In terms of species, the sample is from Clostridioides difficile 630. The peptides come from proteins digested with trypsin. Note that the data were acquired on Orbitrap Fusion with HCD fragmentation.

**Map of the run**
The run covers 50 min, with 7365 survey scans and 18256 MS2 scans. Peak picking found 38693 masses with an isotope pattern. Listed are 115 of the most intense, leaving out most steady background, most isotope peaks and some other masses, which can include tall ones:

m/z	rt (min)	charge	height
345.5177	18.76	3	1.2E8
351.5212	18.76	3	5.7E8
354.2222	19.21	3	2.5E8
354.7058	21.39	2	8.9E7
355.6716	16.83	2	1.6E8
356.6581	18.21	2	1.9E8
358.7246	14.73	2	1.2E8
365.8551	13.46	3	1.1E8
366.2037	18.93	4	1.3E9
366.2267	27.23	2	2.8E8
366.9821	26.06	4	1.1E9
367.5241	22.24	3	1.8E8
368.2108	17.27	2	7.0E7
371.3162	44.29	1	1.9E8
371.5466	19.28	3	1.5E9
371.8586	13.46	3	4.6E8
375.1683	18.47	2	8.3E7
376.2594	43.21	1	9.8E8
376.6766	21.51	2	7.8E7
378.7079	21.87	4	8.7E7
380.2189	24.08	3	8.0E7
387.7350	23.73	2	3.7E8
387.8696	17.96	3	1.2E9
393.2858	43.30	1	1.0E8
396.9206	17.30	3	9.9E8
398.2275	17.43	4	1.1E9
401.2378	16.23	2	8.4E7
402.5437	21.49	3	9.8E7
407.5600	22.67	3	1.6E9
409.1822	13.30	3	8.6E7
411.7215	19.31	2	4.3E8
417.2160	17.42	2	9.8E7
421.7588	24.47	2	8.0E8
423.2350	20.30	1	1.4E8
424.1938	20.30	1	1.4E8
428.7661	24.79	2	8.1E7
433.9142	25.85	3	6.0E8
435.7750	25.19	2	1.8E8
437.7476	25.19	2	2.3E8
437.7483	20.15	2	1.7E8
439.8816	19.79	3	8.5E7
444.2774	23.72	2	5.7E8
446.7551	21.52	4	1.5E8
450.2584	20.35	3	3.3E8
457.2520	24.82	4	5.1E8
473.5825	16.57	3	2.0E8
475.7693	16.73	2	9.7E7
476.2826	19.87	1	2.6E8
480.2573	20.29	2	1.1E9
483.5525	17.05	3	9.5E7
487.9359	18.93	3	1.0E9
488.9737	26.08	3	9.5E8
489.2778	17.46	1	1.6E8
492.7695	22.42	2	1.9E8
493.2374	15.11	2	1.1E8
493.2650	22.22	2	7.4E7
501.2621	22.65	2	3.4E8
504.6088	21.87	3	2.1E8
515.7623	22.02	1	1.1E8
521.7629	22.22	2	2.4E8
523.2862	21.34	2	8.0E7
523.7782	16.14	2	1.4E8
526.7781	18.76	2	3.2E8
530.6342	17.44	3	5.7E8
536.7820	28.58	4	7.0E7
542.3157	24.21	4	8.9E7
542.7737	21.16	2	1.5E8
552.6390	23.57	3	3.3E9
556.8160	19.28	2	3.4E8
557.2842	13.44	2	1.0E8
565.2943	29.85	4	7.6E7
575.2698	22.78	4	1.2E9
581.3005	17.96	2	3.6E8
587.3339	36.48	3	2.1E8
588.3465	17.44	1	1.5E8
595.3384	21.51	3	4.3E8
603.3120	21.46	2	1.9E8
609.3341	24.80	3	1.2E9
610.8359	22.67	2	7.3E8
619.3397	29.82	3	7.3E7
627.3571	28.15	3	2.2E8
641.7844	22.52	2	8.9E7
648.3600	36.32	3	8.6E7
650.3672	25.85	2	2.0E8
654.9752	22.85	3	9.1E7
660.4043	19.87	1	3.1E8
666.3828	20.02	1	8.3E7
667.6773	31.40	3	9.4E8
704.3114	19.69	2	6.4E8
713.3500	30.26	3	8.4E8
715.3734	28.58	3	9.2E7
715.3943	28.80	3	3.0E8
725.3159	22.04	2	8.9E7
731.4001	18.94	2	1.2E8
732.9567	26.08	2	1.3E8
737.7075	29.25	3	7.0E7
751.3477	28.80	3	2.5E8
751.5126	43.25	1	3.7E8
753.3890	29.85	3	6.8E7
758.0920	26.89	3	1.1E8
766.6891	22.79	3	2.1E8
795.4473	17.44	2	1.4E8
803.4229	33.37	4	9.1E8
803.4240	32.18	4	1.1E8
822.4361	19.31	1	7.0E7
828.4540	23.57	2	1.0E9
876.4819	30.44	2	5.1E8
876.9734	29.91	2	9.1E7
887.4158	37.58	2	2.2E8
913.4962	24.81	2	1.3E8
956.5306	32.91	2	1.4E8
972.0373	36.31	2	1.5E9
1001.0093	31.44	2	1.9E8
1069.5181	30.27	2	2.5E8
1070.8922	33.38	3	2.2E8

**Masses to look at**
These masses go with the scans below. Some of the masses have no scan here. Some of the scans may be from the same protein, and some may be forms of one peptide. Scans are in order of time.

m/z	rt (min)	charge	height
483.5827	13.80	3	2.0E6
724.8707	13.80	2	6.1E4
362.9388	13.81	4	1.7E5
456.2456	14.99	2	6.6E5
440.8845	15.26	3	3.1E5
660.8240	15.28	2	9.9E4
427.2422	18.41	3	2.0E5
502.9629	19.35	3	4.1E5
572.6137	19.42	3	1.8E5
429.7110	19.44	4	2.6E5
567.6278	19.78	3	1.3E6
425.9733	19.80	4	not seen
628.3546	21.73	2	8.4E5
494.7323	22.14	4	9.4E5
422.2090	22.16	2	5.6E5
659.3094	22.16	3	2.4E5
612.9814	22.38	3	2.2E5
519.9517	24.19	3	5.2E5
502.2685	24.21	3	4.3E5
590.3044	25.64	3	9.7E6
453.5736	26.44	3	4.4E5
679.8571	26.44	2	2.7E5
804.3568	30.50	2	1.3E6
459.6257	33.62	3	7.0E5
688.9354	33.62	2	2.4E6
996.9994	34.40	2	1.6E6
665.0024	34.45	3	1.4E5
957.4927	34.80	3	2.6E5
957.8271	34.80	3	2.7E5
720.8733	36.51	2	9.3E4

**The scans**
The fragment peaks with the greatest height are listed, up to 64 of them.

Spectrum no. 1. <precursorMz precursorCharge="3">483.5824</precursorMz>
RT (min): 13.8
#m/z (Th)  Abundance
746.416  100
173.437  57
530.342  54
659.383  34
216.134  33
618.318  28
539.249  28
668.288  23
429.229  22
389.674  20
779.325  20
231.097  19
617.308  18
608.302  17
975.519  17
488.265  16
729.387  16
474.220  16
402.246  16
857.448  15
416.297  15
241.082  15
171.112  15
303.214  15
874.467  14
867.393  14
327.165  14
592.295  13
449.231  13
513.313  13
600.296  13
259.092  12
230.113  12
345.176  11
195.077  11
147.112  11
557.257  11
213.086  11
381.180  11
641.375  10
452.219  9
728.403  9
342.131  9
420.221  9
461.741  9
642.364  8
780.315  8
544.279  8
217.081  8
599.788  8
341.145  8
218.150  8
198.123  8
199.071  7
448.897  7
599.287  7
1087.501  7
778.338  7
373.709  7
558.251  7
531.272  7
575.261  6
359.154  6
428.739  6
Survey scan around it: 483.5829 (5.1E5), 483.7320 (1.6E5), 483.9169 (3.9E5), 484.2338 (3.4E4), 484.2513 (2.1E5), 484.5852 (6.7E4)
Putative peptide: SKEETQSENLRK [99%]
Peaks accounted for:
147.11	y1
303.21	y2
416.30	y3
530.34	y4
659.38	y5
746.42	y6
373.71	y6 2+
874.47	y7
975.52	y8
488.27	y8 2+
617.31	y10 2+
216.13	b2
345.18	b3
474.22	b4
575.26	b5
513.31	y4-NH3
641.38	y5-H2O
642.36	y5-NH3
728.40	y6-H2O
729.39	y6-NH3
857.45	y7-NH3
428.74	y7-H2O 2+
429.23	y7-NH3 2+
544.28	y9-NH3 2+
608.30	y10-H2O 2+
198.12	b2-H2O
327.17	b3-H2O
557.26	b5-H2O
199.07	internal SE-H2O
213.09	internal ET-H2O
217.08	internal SE
230.11	internal TQ
231.10	internal ET
241.08	internal EE-H2O
259.09	internal EE
341.15	internal ETQ-H2O
359.15	internal ETQ

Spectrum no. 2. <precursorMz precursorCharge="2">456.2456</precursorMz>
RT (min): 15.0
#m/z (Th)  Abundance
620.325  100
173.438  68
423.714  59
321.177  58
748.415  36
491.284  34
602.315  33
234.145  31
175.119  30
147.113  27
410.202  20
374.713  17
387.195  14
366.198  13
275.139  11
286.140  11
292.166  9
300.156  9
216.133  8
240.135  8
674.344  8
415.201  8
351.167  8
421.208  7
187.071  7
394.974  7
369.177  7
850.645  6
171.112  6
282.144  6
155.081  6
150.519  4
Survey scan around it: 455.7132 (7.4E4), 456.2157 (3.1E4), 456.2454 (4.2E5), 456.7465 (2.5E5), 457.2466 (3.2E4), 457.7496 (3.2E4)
Putative peptide: YKEGISSK [99%]
Peaks accounted for:
147.11	y1
234.15	y2
321.18	y3
491.28	y5
620.33	y6
748.42	y7
374.71	y7 2+
292.17	b2
421.21	b3
216.13	y2-H2O
602.32	y6-H2O
366.20	y7-NH3 2+
275.14	b2-NH3
171.11	internal GI
187.07	internal EG
282.14	internal EGI-H2O
300.16	internal EGI

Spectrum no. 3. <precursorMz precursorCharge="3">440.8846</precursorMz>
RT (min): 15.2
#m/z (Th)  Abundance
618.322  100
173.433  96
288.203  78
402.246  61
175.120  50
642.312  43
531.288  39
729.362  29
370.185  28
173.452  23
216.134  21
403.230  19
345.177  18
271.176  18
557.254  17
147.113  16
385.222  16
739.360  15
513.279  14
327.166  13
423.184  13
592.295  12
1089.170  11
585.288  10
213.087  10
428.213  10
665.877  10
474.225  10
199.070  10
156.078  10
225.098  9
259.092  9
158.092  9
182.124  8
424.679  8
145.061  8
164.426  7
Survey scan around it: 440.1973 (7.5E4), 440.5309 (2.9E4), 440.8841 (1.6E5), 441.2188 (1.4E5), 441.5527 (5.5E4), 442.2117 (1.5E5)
Relative to scan 1, the neutral mass is about 128.09 Da lighter. Shared peaks include that scan's b2, b3 and b4. Shifted by that mass: scan 1's y2 to 175.12 (y1 here), y3 to 288.20 (y2 here), y4 to 402.25 (y3 here), y5 to 531.29 (y4 here), y6 to 618.32 (y5 here).
Putative peptide: SKEETQSENLR [99%]
Peaks accounted for:
175.12	y1
288.20	y2
402.25	y3
531.29	y4
618.32	y5
216.13	b2
345.18	b3
474.23	b4
158.09	y1-NH3
271.18	y2-NH3
385.22	y3-NH3
513.28	y4-H2O
327.17	b3-H2O
557.25	b5-H2O
259.09	internal EE

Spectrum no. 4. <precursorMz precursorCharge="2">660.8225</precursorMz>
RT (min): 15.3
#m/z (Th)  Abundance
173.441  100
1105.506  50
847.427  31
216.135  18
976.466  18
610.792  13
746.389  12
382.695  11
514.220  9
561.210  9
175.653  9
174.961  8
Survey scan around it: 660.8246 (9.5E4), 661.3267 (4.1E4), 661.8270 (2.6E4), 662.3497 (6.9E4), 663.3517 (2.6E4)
Relative to scan 1, this peptide measures about 128.09 Da lighter. Shared peaks include that scan's b2. Moved by the same mass: scan 1's y7 to 746.39 (y6 here), y8 to 847.43 (y7 here).
Putative peptide: SKEETQSENLR [90%]
Peaks accounted for:
746.39	y6
847.43	y7
976.47	y8
1105.51	y9
216.14	b2

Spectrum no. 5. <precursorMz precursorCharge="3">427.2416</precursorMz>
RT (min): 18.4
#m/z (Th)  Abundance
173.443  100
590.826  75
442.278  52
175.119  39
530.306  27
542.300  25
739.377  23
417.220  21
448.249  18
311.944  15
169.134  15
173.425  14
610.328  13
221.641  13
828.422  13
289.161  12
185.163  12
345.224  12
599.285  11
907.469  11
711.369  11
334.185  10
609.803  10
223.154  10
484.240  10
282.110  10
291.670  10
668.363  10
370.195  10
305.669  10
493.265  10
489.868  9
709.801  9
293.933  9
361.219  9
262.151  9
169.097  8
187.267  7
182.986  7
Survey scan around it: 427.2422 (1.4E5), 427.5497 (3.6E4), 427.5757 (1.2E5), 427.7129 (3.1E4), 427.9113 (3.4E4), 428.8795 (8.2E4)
Putative peptide: VPVREQEPAVR [99%]
Peaks accounted for:
175.12	y1
345.22	y3
442.28	y4
221.64	y4 2+
828.42	y7
542.30	y9 2+
590.83	y10 2+
169.13	a2
610.33	internal PVREQ
739.38	internal PVREQE

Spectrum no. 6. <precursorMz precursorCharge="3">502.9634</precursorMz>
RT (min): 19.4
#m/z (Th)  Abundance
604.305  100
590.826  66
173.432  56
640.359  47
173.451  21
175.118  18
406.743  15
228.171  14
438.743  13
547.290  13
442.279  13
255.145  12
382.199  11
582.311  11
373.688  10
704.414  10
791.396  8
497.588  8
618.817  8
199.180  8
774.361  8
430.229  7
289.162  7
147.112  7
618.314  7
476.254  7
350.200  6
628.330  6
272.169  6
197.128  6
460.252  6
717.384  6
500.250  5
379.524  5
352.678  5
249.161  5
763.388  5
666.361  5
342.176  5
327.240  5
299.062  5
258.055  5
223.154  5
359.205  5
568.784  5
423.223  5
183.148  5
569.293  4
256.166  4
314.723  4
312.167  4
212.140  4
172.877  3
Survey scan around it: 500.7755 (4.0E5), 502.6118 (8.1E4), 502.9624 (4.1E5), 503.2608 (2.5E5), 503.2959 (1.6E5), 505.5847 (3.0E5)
Against scan 5, the neutral mass is about 227.17 Da heavier. Shared peaks include scan 5's y1, y4 and y10 2+.
Putative peptide: VKVPVREQEPAVR [99%]
Peaks accounted for:
175.12	y1
442.28	y4
590.83	y10 2+
640.36	y11 2+
704.41	y12 2+
228.17	b2
327.24	b3
582.31	y10-NH3 2+

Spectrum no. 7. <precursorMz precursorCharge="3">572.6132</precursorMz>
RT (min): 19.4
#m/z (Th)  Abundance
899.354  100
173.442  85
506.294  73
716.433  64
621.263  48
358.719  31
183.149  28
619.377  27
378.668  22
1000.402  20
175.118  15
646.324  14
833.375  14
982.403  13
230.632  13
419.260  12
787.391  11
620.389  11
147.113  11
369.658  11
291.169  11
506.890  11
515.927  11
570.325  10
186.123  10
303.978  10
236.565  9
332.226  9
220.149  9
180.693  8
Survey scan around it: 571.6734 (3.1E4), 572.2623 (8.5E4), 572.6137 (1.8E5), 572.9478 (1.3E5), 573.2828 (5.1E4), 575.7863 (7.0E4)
Putative peptide: AYRDDYDTPISSGKK [99%]
Peaks accounted for:
147.11	y1
332.23	y3
419.26	y4
506.29	y5
619.38	y6
716.43	y7
358.72	y7 2+
621.26	b5
899.35	b7
1000.40	b8
186.12	internal GK
570.33	internal PISSGK

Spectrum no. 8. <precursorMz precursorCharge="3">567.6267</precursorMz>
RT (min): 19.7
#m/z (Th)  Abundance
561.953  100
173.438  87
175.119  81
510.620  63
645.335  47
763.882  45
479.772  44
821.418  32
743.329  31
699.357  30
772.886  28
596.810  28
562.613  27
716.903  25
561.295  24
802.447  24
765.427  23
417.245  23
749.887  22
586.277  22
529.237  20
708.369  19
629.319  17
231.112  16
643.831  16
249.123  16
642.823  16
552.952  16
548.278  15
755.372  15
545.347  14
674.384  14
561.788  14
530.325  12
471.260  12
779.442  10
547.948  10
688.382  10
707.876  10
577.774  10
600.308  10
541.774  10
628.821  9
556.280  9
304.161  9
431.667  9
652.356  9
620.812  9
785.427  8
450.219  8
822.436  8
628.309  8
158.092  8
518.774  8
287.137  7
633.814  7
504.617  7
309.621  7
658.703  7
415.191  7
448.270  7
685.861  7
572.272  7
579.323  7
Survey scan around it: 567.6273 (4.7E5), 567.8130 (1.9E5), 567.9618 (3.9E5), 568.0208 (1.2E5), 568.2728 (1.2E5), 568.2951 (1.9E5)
Putative peptide: REENVDRGNTILER [99%]
Peaks accounted for:
175.12	y1
304.16	y2
417.25	y3
530.33	y4
802.45	y7
479.77	y8 2+
708.37	y12 2+
772.89	y13 2+
415.19	b3
529.24	b4
628.31	b5
743.33	b6
450.22	b7 2+
586.28	b10 2+
642.82	b11 2+
699.36	b12 2+
763.88	b13 2+
158.09	y1-NH3
287.14	y2-NH3
785.43	y7-NH3
471.26	y8-NH3 2+
577.77	b10-NH3 2+
633.81	b11-H2O 2+
755.37	b13-NH3 2+
600.31	a5
561.95	parent-NH3 3+

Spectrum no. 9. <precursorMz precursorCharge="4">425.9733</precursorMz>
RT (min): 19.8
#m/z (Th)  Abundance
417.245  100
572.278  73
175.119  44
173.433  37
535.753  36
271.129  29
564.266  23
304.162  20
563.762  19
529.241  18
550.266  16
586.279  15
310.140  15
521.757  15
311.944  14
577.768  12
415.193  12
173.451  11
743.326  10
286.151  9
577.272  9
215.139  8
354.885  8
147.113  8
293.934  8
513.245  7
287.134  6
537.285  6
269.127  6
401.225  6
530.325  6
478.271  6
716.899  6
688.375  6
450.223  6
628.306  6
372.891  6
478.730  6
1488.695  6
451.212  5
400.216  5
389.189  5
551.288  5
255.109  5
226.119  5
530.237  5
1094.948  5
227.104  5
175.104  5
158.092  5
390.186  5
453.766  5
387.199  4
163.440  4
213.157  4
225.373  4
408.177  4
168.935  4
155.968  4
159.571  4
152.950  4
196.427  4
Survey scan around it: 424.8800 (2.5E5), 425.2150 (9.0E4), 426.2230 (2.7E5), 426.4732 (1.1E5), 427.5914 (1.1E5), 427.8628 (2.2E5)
The same neutral mass as scan 8, at another charge and at about the same time. The peaks in common include that scan's b5, b6, b7 2+, b10 2+, y1, y2, y3 and y4.
Putative peptide: REENVDRGNTILER [99%]
Peaks accounted for:
175.12	y1
304.16	y2
417.25	y3
530.33	y4
537.29	y9 2+
286.15	b2
415.19	b3
529.24	b4
628.31	b5
743.33	b6
450.22	b7 2+
478.73	b8 2+
535.75	b9 2+
586.28	b10 2+
158.09	y1-NH3
287.13	y2-NH3
400.22	y3-NH3
269.13	b2-NH3
577.27	b10-H2O 2+
577.77	b10-NH3 2+
387.20	a3
215.14	internal TI

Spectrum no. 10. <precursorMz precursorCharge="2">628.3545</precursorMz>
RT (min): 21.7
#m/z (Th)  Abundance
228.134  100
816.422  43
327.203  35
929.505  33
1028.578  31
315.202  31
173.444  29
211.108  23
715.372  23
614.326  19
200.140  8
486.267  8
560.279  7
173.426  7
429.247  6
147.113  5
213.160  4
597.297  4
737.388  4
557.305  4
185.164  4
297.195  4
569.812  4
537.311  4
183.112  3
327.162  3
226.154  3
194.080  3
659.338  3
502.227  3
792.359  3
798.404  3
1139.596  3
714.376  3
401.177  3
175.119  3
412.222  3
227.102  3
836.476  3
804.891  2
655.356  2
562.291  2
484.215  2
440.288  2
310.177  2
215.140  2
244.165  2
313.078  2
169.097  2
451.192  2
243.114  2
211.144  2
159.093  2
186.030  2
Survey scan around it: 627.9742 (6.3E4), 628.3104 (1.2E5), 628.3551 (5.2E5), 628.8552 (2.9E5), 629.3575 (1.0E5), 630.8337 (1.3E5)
Putative peptide: VQVITTGAGNPAK [99%]
Peaks accounted for:
147.11	y1
315.20	y3
429.25	y4
486.27	y5
557.31	y6
614.33	y7
715.37	y8
816.42	y9
929.51	y10
1028.58	y11
228.13	b2
327.20	b3
440.29	b4
297.20	y3-H2O
412.22	y4-NH3
597.30	y7-NH3
798.40	y9-H2O
1139.60	y12-NH3
569.81	y12-H2O 2+
211.11	b2-NH3
310.18	b3-NH3
200.14	a2
169.10	internal PA
185.16	internal VI-CO
213.16	internal VI
215.14	internal IT

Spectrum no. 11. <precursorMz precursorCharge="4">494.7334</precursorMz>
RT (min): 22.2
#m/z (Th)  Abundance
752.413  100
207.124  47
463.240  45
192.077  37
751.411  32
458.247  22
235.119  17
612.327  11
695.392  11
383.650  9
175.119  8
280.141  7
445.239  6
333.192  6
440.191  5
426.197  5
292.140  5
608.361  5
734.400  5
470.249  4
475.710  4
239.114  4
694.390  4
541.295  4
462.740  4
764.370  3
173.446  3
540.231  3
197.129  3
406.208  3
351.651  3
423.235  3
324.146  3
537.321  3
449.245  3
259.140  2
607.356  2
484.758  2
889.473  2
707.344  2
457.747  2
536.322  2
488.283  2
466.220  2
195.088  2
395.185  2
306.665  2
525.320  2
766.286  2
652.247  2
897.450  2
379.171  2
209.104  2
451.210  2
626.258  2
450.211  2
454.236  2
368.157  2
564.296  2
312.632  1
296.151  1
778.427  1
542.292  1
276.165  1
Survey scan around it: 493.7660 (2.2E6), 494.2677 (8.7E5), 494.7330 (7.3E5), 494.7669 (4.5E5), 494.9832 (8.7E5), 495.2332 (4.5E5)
Putative peptide: THEM(+15.99)HNIAEN(+0.98)GIAAHWK [90%]
Peaks accounted for:
333.19	y2
470.25	y3
541.30	y4
612.33	y5
306.67	y5 2+
897.45	y8
239.11	b2
368.16	b3
652.25	b5
766.29	b6
383.65	b6 2+
440.19	b7 2+
475.71	b8 2+
540.23	b9 2+
626.26	b11 2+

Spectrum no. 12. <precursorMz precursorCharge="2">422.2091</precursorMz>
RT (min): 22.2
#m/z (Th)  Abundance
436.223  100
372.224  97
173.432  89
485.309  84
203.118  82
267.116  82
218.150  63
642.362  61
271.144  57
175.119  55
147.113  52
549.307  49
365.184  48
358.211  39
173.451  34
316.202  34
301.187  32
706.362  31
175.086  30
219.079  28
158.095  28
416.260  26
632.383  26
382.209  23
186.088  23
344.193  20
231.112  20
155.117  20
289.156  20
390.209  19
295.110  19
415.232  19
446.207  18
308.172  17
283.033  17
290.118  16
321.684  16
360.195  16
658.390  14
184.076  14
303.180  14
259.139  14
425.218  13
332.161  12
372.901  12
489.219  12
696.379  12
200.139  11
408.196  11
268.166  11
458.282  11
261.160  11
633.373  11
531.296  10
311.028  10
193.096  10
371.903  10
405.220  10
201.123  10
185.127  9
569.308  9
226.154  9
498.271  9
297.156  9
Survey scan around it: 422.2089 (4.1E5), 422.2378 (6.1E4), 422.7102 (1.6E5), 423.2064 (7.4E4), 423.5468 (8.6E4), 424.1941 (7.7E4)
Putative peptide: M(+15.99)FLAM(+15.99)AK [99%]
Peaks accounted for:
147.11	y1
218.15	y2
365.18	y3
436.22	y4
549.31	y5
696.38	y6
295.11	b2
408.20	b3
200.14	y2-H2O
201.12	y2-NH3
301.19	y3-CH4SO
372.22	y4-CH4SO
485.31	y5-CH4SO
231.11	b2-CH4SO
415.23	b4-CH4SO
267.12	a2
390.21	parent-CH4SO 2+
290.12	internal AM(+15.99)A
332.16	internal LAM(+15.99)

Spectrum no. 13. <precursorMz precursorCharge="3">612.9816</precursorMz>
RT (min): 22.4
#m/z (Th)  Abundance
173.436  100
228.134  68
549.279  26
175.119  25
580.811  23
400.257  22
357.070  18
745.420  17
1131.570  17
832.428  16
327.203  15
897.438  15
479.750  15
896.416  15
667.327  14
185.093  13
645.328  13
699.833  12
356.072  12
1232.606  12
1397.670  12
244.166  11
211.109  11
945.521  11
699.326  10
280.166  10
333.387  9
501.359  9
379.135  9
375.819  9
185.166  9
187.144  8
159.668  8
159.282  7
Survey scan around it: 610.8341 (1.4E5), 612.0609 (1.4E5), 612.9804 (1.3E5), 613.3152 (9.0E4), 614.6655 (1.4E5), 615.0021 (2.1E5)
Putative peptide: VQVITTGAGNPAKYM(+15.99)DR [90%]
Peaks accounted for:
175.12	y1
699.33	y13 2+
228.13	b2
327.20	b3
832.43	y7-CH4SO
1232.61	y12-CH4SO
667.33	y13-CH4SO 2+
211.11	b2-NH3
699.83	y13 2+ isotope

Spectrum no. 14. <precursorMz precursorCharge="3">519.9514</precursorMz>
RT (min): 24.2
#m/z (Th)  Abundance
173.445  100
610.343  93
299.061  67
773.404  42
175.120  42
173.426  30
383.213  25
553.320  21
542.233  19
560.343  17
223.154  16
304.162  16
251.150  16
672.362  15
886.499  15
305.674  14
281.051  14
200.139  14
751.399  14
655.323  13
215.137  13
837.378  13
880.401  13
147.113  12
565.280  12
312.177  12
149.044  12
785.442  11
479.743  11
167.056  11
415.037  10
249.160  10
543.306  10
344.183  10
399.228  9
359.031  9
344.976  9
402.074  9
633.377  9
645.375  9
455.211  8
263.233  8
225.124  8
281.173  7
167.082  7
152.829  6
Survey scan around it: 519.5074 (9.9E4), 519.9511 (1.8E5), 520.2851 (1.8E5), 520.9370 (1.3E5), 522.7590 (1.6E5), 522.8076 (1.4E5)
Putative peptide: AKETLEIYGGIAHR [99%]
Peaks accounted for:
175.12	y1
312.18	y2
383.21	y3
553.32	y5
610.34	y6
305.67	y6 2+
773.40	y7
886.50	y8
200.14	b2
543.31	b5
672.36	b6
785.44	b7
655.32	b6-NH3
344.18	internal ETL

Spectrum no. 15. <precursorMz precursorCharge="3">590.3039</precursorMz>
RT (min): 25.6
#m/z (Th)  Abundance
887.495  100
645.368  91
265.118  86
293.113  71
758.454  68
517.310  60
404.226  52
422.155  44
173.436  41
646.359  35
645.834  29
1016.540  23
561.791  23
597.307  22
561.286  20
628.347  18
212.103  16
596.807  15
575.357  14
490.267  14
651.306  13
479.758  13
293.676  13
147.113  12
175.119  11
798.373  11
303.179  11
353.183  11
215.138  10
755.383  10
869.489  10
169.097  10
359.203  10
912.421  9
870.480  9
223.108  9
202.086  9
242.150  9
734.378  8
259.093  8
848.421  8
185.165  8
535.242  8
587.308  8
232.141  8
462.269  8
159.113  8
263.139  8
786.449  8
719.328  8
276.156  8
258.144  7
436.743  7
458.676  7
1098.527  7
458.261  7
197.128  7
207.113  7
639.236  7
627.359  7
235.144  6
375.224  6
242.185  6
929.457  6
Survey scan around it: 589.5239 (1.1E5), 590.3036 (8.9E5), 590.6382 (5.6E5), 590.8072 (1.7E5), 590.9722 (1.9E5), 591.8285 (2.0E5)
Putative peptide: IKVYAPNANFEM(+15.99)VEK [90%]
Peaks accounted for:
147.11	y1
276.16	y2
375.22	y3
651.31	y5
798.37	y6
912.42	y7
242.19	b2
575.36	b5
786.45	b7
258.14	y2-H2O
458.26	y4-CH4SO
587.31	y5-CH4SO
734.38	y6-CH4SO
848.42	y7-CH4SO
758.45	a7

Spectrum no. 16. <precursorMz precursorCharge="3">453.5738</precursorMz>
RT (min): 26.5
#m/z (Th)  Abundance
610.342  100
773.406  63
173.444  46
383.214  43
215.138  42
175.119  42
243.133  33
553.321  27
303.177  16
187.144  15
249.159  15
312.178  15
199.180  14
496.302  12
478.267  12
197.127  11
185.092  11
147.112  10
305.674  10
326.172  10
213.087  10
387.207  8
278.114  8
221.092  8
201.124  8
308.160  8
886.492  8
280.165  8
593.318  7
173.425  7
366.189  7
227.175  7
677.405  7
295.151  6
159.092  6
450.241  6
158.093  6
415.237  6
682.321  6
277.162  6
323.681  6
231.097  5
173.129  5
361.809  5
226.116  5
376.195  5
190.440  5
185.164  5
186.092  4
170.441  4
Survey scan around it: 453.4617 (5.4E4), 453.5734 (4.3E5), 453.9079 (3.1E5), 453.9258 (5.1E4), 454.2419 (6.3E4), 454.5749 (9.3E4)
Against scan 14, the neutral mass is about 199.13 Da lighter. Recurring here: scan 14's y1, y2, y3, y5, y6, y6 2+, y7 and y8.
Putative peptide: ETLEIYGGIAHR [99%]
Peaks accounted for:
175.12	y1
312.18	y2
383.21	y3
496.30	y4
553.32	y5
277.16	y5 2+
610.34	y6
305.67	y6 2+
773.41	y7
387.21	y7 2+
886.49	y8
231.10	b2
158.09	y1-NH3
295.15	y2-NH3
366.19	y3-NH3
593.32	y6-NH3
213.09	b2-H2O
326.17	b3-H2O
187.14	internal TL-CO
197.13	internal TL-H2O
215.14	internal TL
221.09	internal YG
243.13	internal LE
278.11	internal YGG

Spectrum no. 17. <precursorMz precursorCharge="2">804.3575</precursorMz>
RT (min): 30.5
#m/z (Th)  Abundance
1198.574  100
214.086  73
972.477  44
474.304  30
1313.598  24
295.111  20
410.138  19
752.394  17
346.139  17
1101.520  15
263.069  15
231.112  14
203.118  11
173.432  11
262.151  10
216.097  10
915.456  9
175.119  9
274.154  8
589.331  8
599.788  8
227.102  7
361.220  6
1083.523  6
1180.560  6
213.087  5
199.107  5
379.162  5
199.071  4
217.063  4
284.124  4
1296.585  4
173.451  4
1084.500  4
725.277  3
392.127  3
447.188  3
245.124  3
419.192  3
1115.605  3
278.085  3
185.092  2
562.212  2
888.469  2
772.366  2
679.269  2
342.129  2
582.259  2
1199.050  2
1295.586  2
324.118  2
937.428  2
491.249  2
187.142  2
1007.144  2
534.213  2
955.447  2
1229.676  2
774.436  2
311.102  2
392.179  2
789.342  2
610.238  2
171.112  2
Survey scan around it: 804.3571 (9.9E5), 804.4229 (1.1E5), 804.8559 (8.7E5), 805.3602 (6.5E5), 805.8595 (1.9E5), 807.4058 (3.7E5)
Putative peptide: FM(+15.99)DPEGYYDLVSR [99%]
Peaks accounted for:
175.12	y1
262.15	y2
361.22	y3
474.30	y4
589.33	y5
752.39	y6
915.46	y7
972.48	y8
1101.52	y9
1198.57	y10
599.79	y10 2+
1313.60	y11
295.11	b2
410.14	b3
245.12	y2-NH3
955.45	y8-NH3
1084.50	y9-NH3
1180.56	y10-H2O
1295.59	y11-H2O
1296.59	y11-NH3
231.11	b2-CH4SO
346.14	b3-CH4SO
392.13	b3-H2O
185.09	internal DP-CO
199.11	internal PE-CO
213.09	internal DP
227.10	internal PE
263.07	internal M(+15.99)D
284.12	internal PEG
324.12	internal DPE-H2O
342.13	internal DPE
392.18	internal YDL
447.19	internal PEGY
491.25	internal YDLV
725.28	internal PEGYYD

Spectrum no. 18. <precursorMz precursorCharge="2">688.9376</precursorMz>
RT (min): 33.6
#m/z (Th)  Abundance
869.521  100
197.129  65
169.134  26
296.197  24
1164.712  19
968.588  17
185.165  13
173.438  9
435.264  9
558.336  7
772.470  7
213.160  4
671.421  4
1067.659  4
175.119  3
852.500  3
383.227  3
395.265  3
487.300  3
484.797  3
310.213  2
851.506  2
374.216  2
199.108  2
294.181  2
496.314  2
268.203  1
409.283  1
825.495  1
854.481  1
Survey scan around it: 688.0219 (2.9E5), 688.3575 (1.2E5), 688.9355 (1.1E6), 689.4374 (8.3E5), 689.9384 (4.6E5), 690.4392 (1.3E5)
Putative peptide: VIPVVPTIALAQR [99%]
Peaks accounted for:
175.12	y1
374.22	y3
487.30	y4
558.34	y5
671.42	y6
772.47	y7
869.52	y8
435.26	y8 2+
968.59	y9
484.80	y9 2+
1067.66	y10
1164.71	y11
213.16	b2
310.21	b3
409.28	b4
851.51	y8-H2O
852.50	y8-NH3
185.17	a2
169.13	internal PV-CO
197.13	internal PV
199.11	internal PT
296.20	internal PVV
383.23	internal PTIA
496.31	internal PTIAL

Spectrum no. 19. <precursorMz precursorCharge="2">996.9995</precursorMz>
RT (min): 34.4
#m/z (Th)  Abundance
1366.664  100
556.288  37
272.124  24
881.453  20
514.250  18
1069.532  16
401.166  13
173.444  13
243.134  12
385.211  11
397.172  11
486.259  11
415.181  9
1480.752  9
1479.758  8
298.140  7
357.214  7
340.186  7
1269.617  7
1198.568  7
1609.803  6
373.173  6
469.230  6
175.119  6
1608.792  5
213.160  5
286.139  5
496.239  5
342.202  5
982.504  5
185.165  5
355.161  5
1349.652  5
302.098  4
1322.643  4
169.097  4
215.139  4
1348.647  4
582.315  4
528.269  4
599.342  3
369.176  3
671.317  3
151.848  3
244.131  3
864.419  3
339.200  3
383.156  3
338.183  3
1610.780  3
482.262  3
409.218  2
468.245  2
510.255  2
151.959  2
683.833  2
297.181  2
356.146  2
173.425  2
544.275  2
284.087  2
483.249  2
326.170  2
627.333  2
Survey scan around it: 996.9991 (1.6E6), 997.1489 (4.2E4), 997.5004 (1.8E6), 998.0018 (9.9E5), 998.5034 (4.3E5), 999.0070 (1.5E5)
Putative peptide: GDVIELPAESTPIDFAYR [99%]
Peaks accounted for:
175.12	y1
338.18	y2
409.22	y3
556.29	y4
671.32	y5
881.45	y7
982.50	y8
1069.53	y9
1198.57	y10
1269.62	y11
1366.66	y12
683.83	y12 2+
1479.76	y13
1608.79	y14
272.12	b3
385.21	b4
514.25	b5
627.33	b6
864.42	y7-NH3
1348.65	y12-H2O
1349.65	y12-NH3
496.24	b5-H2O
244.13	a3
357.21	a4
486.26	a5
599.34	a6
169.10	internal PA
185.17	internal VI-CO
213.16	internal VI
215.14	internal IE-CO
243.13	internal IE
286.14	internal STP
298.14	internal PAE
326.17	internal PID
340.19	internal ELP
342.20	internal VIE
415.18	internal ESTP
544.28	internal PIDFA
1480.75	y13 isotope
1609.80	y14 isotope

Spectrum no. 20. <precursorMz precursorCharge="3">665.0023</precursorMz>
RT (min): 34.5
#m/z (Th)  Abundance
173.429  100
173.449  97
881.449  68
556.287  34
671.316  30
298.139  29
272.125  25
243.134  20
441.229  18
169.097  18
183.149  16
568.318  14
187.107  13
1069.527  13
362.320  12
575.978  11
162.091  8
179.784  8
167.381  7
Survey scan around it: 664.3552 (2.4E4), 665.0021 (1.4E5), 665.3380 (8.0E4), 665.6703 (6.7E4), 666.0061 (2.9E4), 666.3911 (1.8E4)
The same neutral mass as scan 19, in a different charge state and at about the same time. The peaks in common include scan 19's b3, y4, y5, y7 and y9.
Putative peptide: GDVIELPAESTPIDFAYR [90%]
Peaks accounted for:
556.29	y4
671.32	y5
881.45	y7
441.23	y7 2+
1069.53	y9
272.13	b3
298.14	internal PAE

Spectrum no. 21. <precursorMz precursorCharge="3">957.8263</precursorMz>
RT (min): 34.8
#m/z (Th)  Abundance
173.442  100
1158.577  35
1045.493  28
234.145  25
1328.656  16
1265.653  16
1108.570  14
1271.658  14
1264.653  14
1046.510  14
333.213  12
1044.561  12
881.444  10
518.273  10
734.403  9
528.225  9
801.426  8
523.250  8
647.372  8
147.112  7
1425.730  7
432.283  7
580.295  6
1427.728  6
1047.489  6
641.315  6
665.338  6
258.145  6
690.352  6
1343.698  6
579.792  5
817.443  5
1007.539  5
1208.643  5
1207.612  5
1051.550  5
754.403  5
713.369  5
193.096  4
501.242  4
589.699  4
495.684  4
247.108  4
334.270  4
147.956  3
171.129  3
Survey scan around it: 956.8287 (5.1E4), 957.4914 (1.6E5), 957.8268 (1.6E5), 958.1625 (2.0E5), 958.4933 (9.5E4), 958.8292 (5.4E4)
Putative peptide: KFNQPSVEDLIATVGYGGIM(+15.99)SSQVVSK isolated at M+1 [99%]
Peaks accounted for:
147.11	y1
234.15	y2
333.21	y3
432.28	y4
647.37	y6
734.40	y7
881.44	y8
1051.55	y10
1108.57	y11
1328.66	y13
1427.73	y14
518.27	b4
801.43	b7
1045.49	b9
523.25	b9 2+
1158.58	b10
579.79	b10 2+
1271.66	b11
817.44	y8-CH4SO
1264.65	y13-CH4SO
501.24	b4-NH3
1425.73	b13-H2O
713.37	b13-H2O 2+
258.15	internal TVG
641.32	internal PSVEDL
580.30	b10 2+ isotope
1265.65	y13-CH4SO isotope

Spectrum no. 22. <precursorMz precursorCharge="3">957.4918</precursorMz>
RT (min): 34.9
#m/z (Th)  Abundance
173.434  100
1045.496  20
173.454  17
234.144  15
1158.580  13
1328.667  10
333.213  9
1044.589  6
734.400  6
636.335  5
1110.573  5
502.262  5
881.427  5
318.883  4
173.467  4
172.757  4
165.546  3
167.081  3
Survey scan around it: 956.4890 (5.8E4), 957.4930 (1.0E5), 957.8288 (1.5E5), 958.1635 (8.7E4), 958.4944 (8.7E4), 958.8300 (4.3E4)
Putative peptide: KFNQPSVEDLIATVGYGGIM(+15.99)SSQVVSK [90%]
Peaks accounted for:
234.14	y2
333.21	y3
734.40	y7
881.43	y8
1328.67	y13
1045.50	b9
1158.58	b10
636.34	b11 2+

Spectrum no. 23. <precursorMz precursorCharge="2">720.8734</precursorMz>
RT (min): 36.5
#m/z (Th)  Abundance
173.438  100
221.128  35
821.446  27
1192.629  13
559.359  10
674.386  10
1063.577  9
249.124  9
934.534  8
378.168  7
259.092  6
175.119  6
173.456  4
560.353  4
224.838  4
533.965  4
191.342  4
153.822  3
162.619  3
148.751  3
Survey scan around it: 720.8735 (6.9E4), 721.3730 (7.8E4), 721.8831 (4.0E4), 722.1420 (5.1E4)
Putative peptide: TFEEIFDLTAVR [99%]
Peaks accounted for:
175.12	y1
559.36	y5
674.39	y6
821.45	y7
934.53	y8
1063.58	y9
1192.63	y10
249.12	b2
378.17	b3
221.13	a2
259.09	internal EE

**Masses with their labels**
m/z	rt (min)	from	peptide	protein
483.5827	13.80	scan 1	SKEETQSENLRK	relA
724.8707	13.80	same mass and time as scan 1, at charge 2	SKEETQSENLRK	relA
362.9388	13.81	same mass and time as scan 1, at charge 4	SKEETQSENLRK	relA
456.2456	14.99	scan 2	YKEGISSK	relA
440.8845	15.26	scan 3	SKEETQSENLR	relA
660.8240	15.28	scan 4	SKEETQSENLR	relA
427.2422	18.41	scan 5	VPVREQEPAVR	aspB1
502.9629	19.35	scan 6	VKVPVREQEPAVR	aspB1
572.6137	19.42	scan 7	AYRDDYDTPISSGKK	aspB1
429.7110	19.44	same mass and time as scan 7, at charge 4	AYRDDYDTPISSGKK	aspB1
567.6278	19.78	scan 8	REENVDRGNTILER	relA
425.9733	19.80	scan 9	REENVDRGNTILER	relA
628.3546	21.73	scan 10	VQVITTGAGNPAK	fabK
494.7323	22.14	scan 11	THEM(+15.99)HNIAEN(+0.98)GIAAHWK	relA
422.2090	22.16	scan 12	M(+15.99)FLAM(+15.99)AK	relA
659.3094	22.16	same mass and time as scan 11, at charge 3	THEM(+15.99)HNIAEN(+0.98)GIAAHWK	relA
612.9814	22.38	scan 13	VQVITTGAGNPAKYM(+15.99)DR	fabK
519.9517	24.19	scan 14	AKETLEIYGGIAHR	relA
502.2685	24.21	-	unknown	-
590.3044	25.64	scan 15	IKVYAPNANFEM(+15.99)VEK	relA
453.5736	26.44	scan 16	ETLEIYGGIAHR	relA
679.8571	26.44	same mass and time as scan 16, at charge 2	ETLEIYGGIAHR	relA
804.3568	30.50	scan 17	FM(+15.99)DPEGYYDLVSR	relA
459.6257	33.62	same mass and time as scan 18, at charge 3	VIPVVPTIALAQR	fabK
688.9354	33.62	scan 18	VIPVVPTIALAQR	fabK
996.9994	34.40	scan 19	GDVIELPAESTPIDFAYR	relA
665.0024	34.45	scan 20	GDVIELPAESTPIDFAYR	relA
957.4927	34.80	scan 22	KFNQPSVEDLIATVGYGGIM(+15.99)SSQVVSK	relA
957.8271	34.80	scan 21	KFNQPSVEDLIATVGYGGIM(+15.99)SSQVVSK isolated at M+1	relA
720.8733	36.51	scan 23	TFEEIFDLTAVR	relA

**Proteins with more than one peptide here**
- Scans 1, 2, 3, 4, 8, 9, 11, 12, 14, 15, 16, 17, 19, 20, 21, 22 and 23: 13 peptides of GTP diphosphokinase (relA, Q183H8). These scans cover residues 13-27, 112-130, 161-174, 191-203, 255-266, 326-350, 397-414, 482-495 and 519-545 of its 735 residues.
- Scans 5, 6 and 7: 3 peptides of Glutamate synthase (aspB1, Q18C58). These scans cover residues 6-18 and 268-282 of its 464 residues.
- Scans 10, 13 and 18: 3 peptides of Probable nitronate monooxygenase (fabK, Q18B39). These scans cover residues 88-104 and 112-124 of its 309 residues.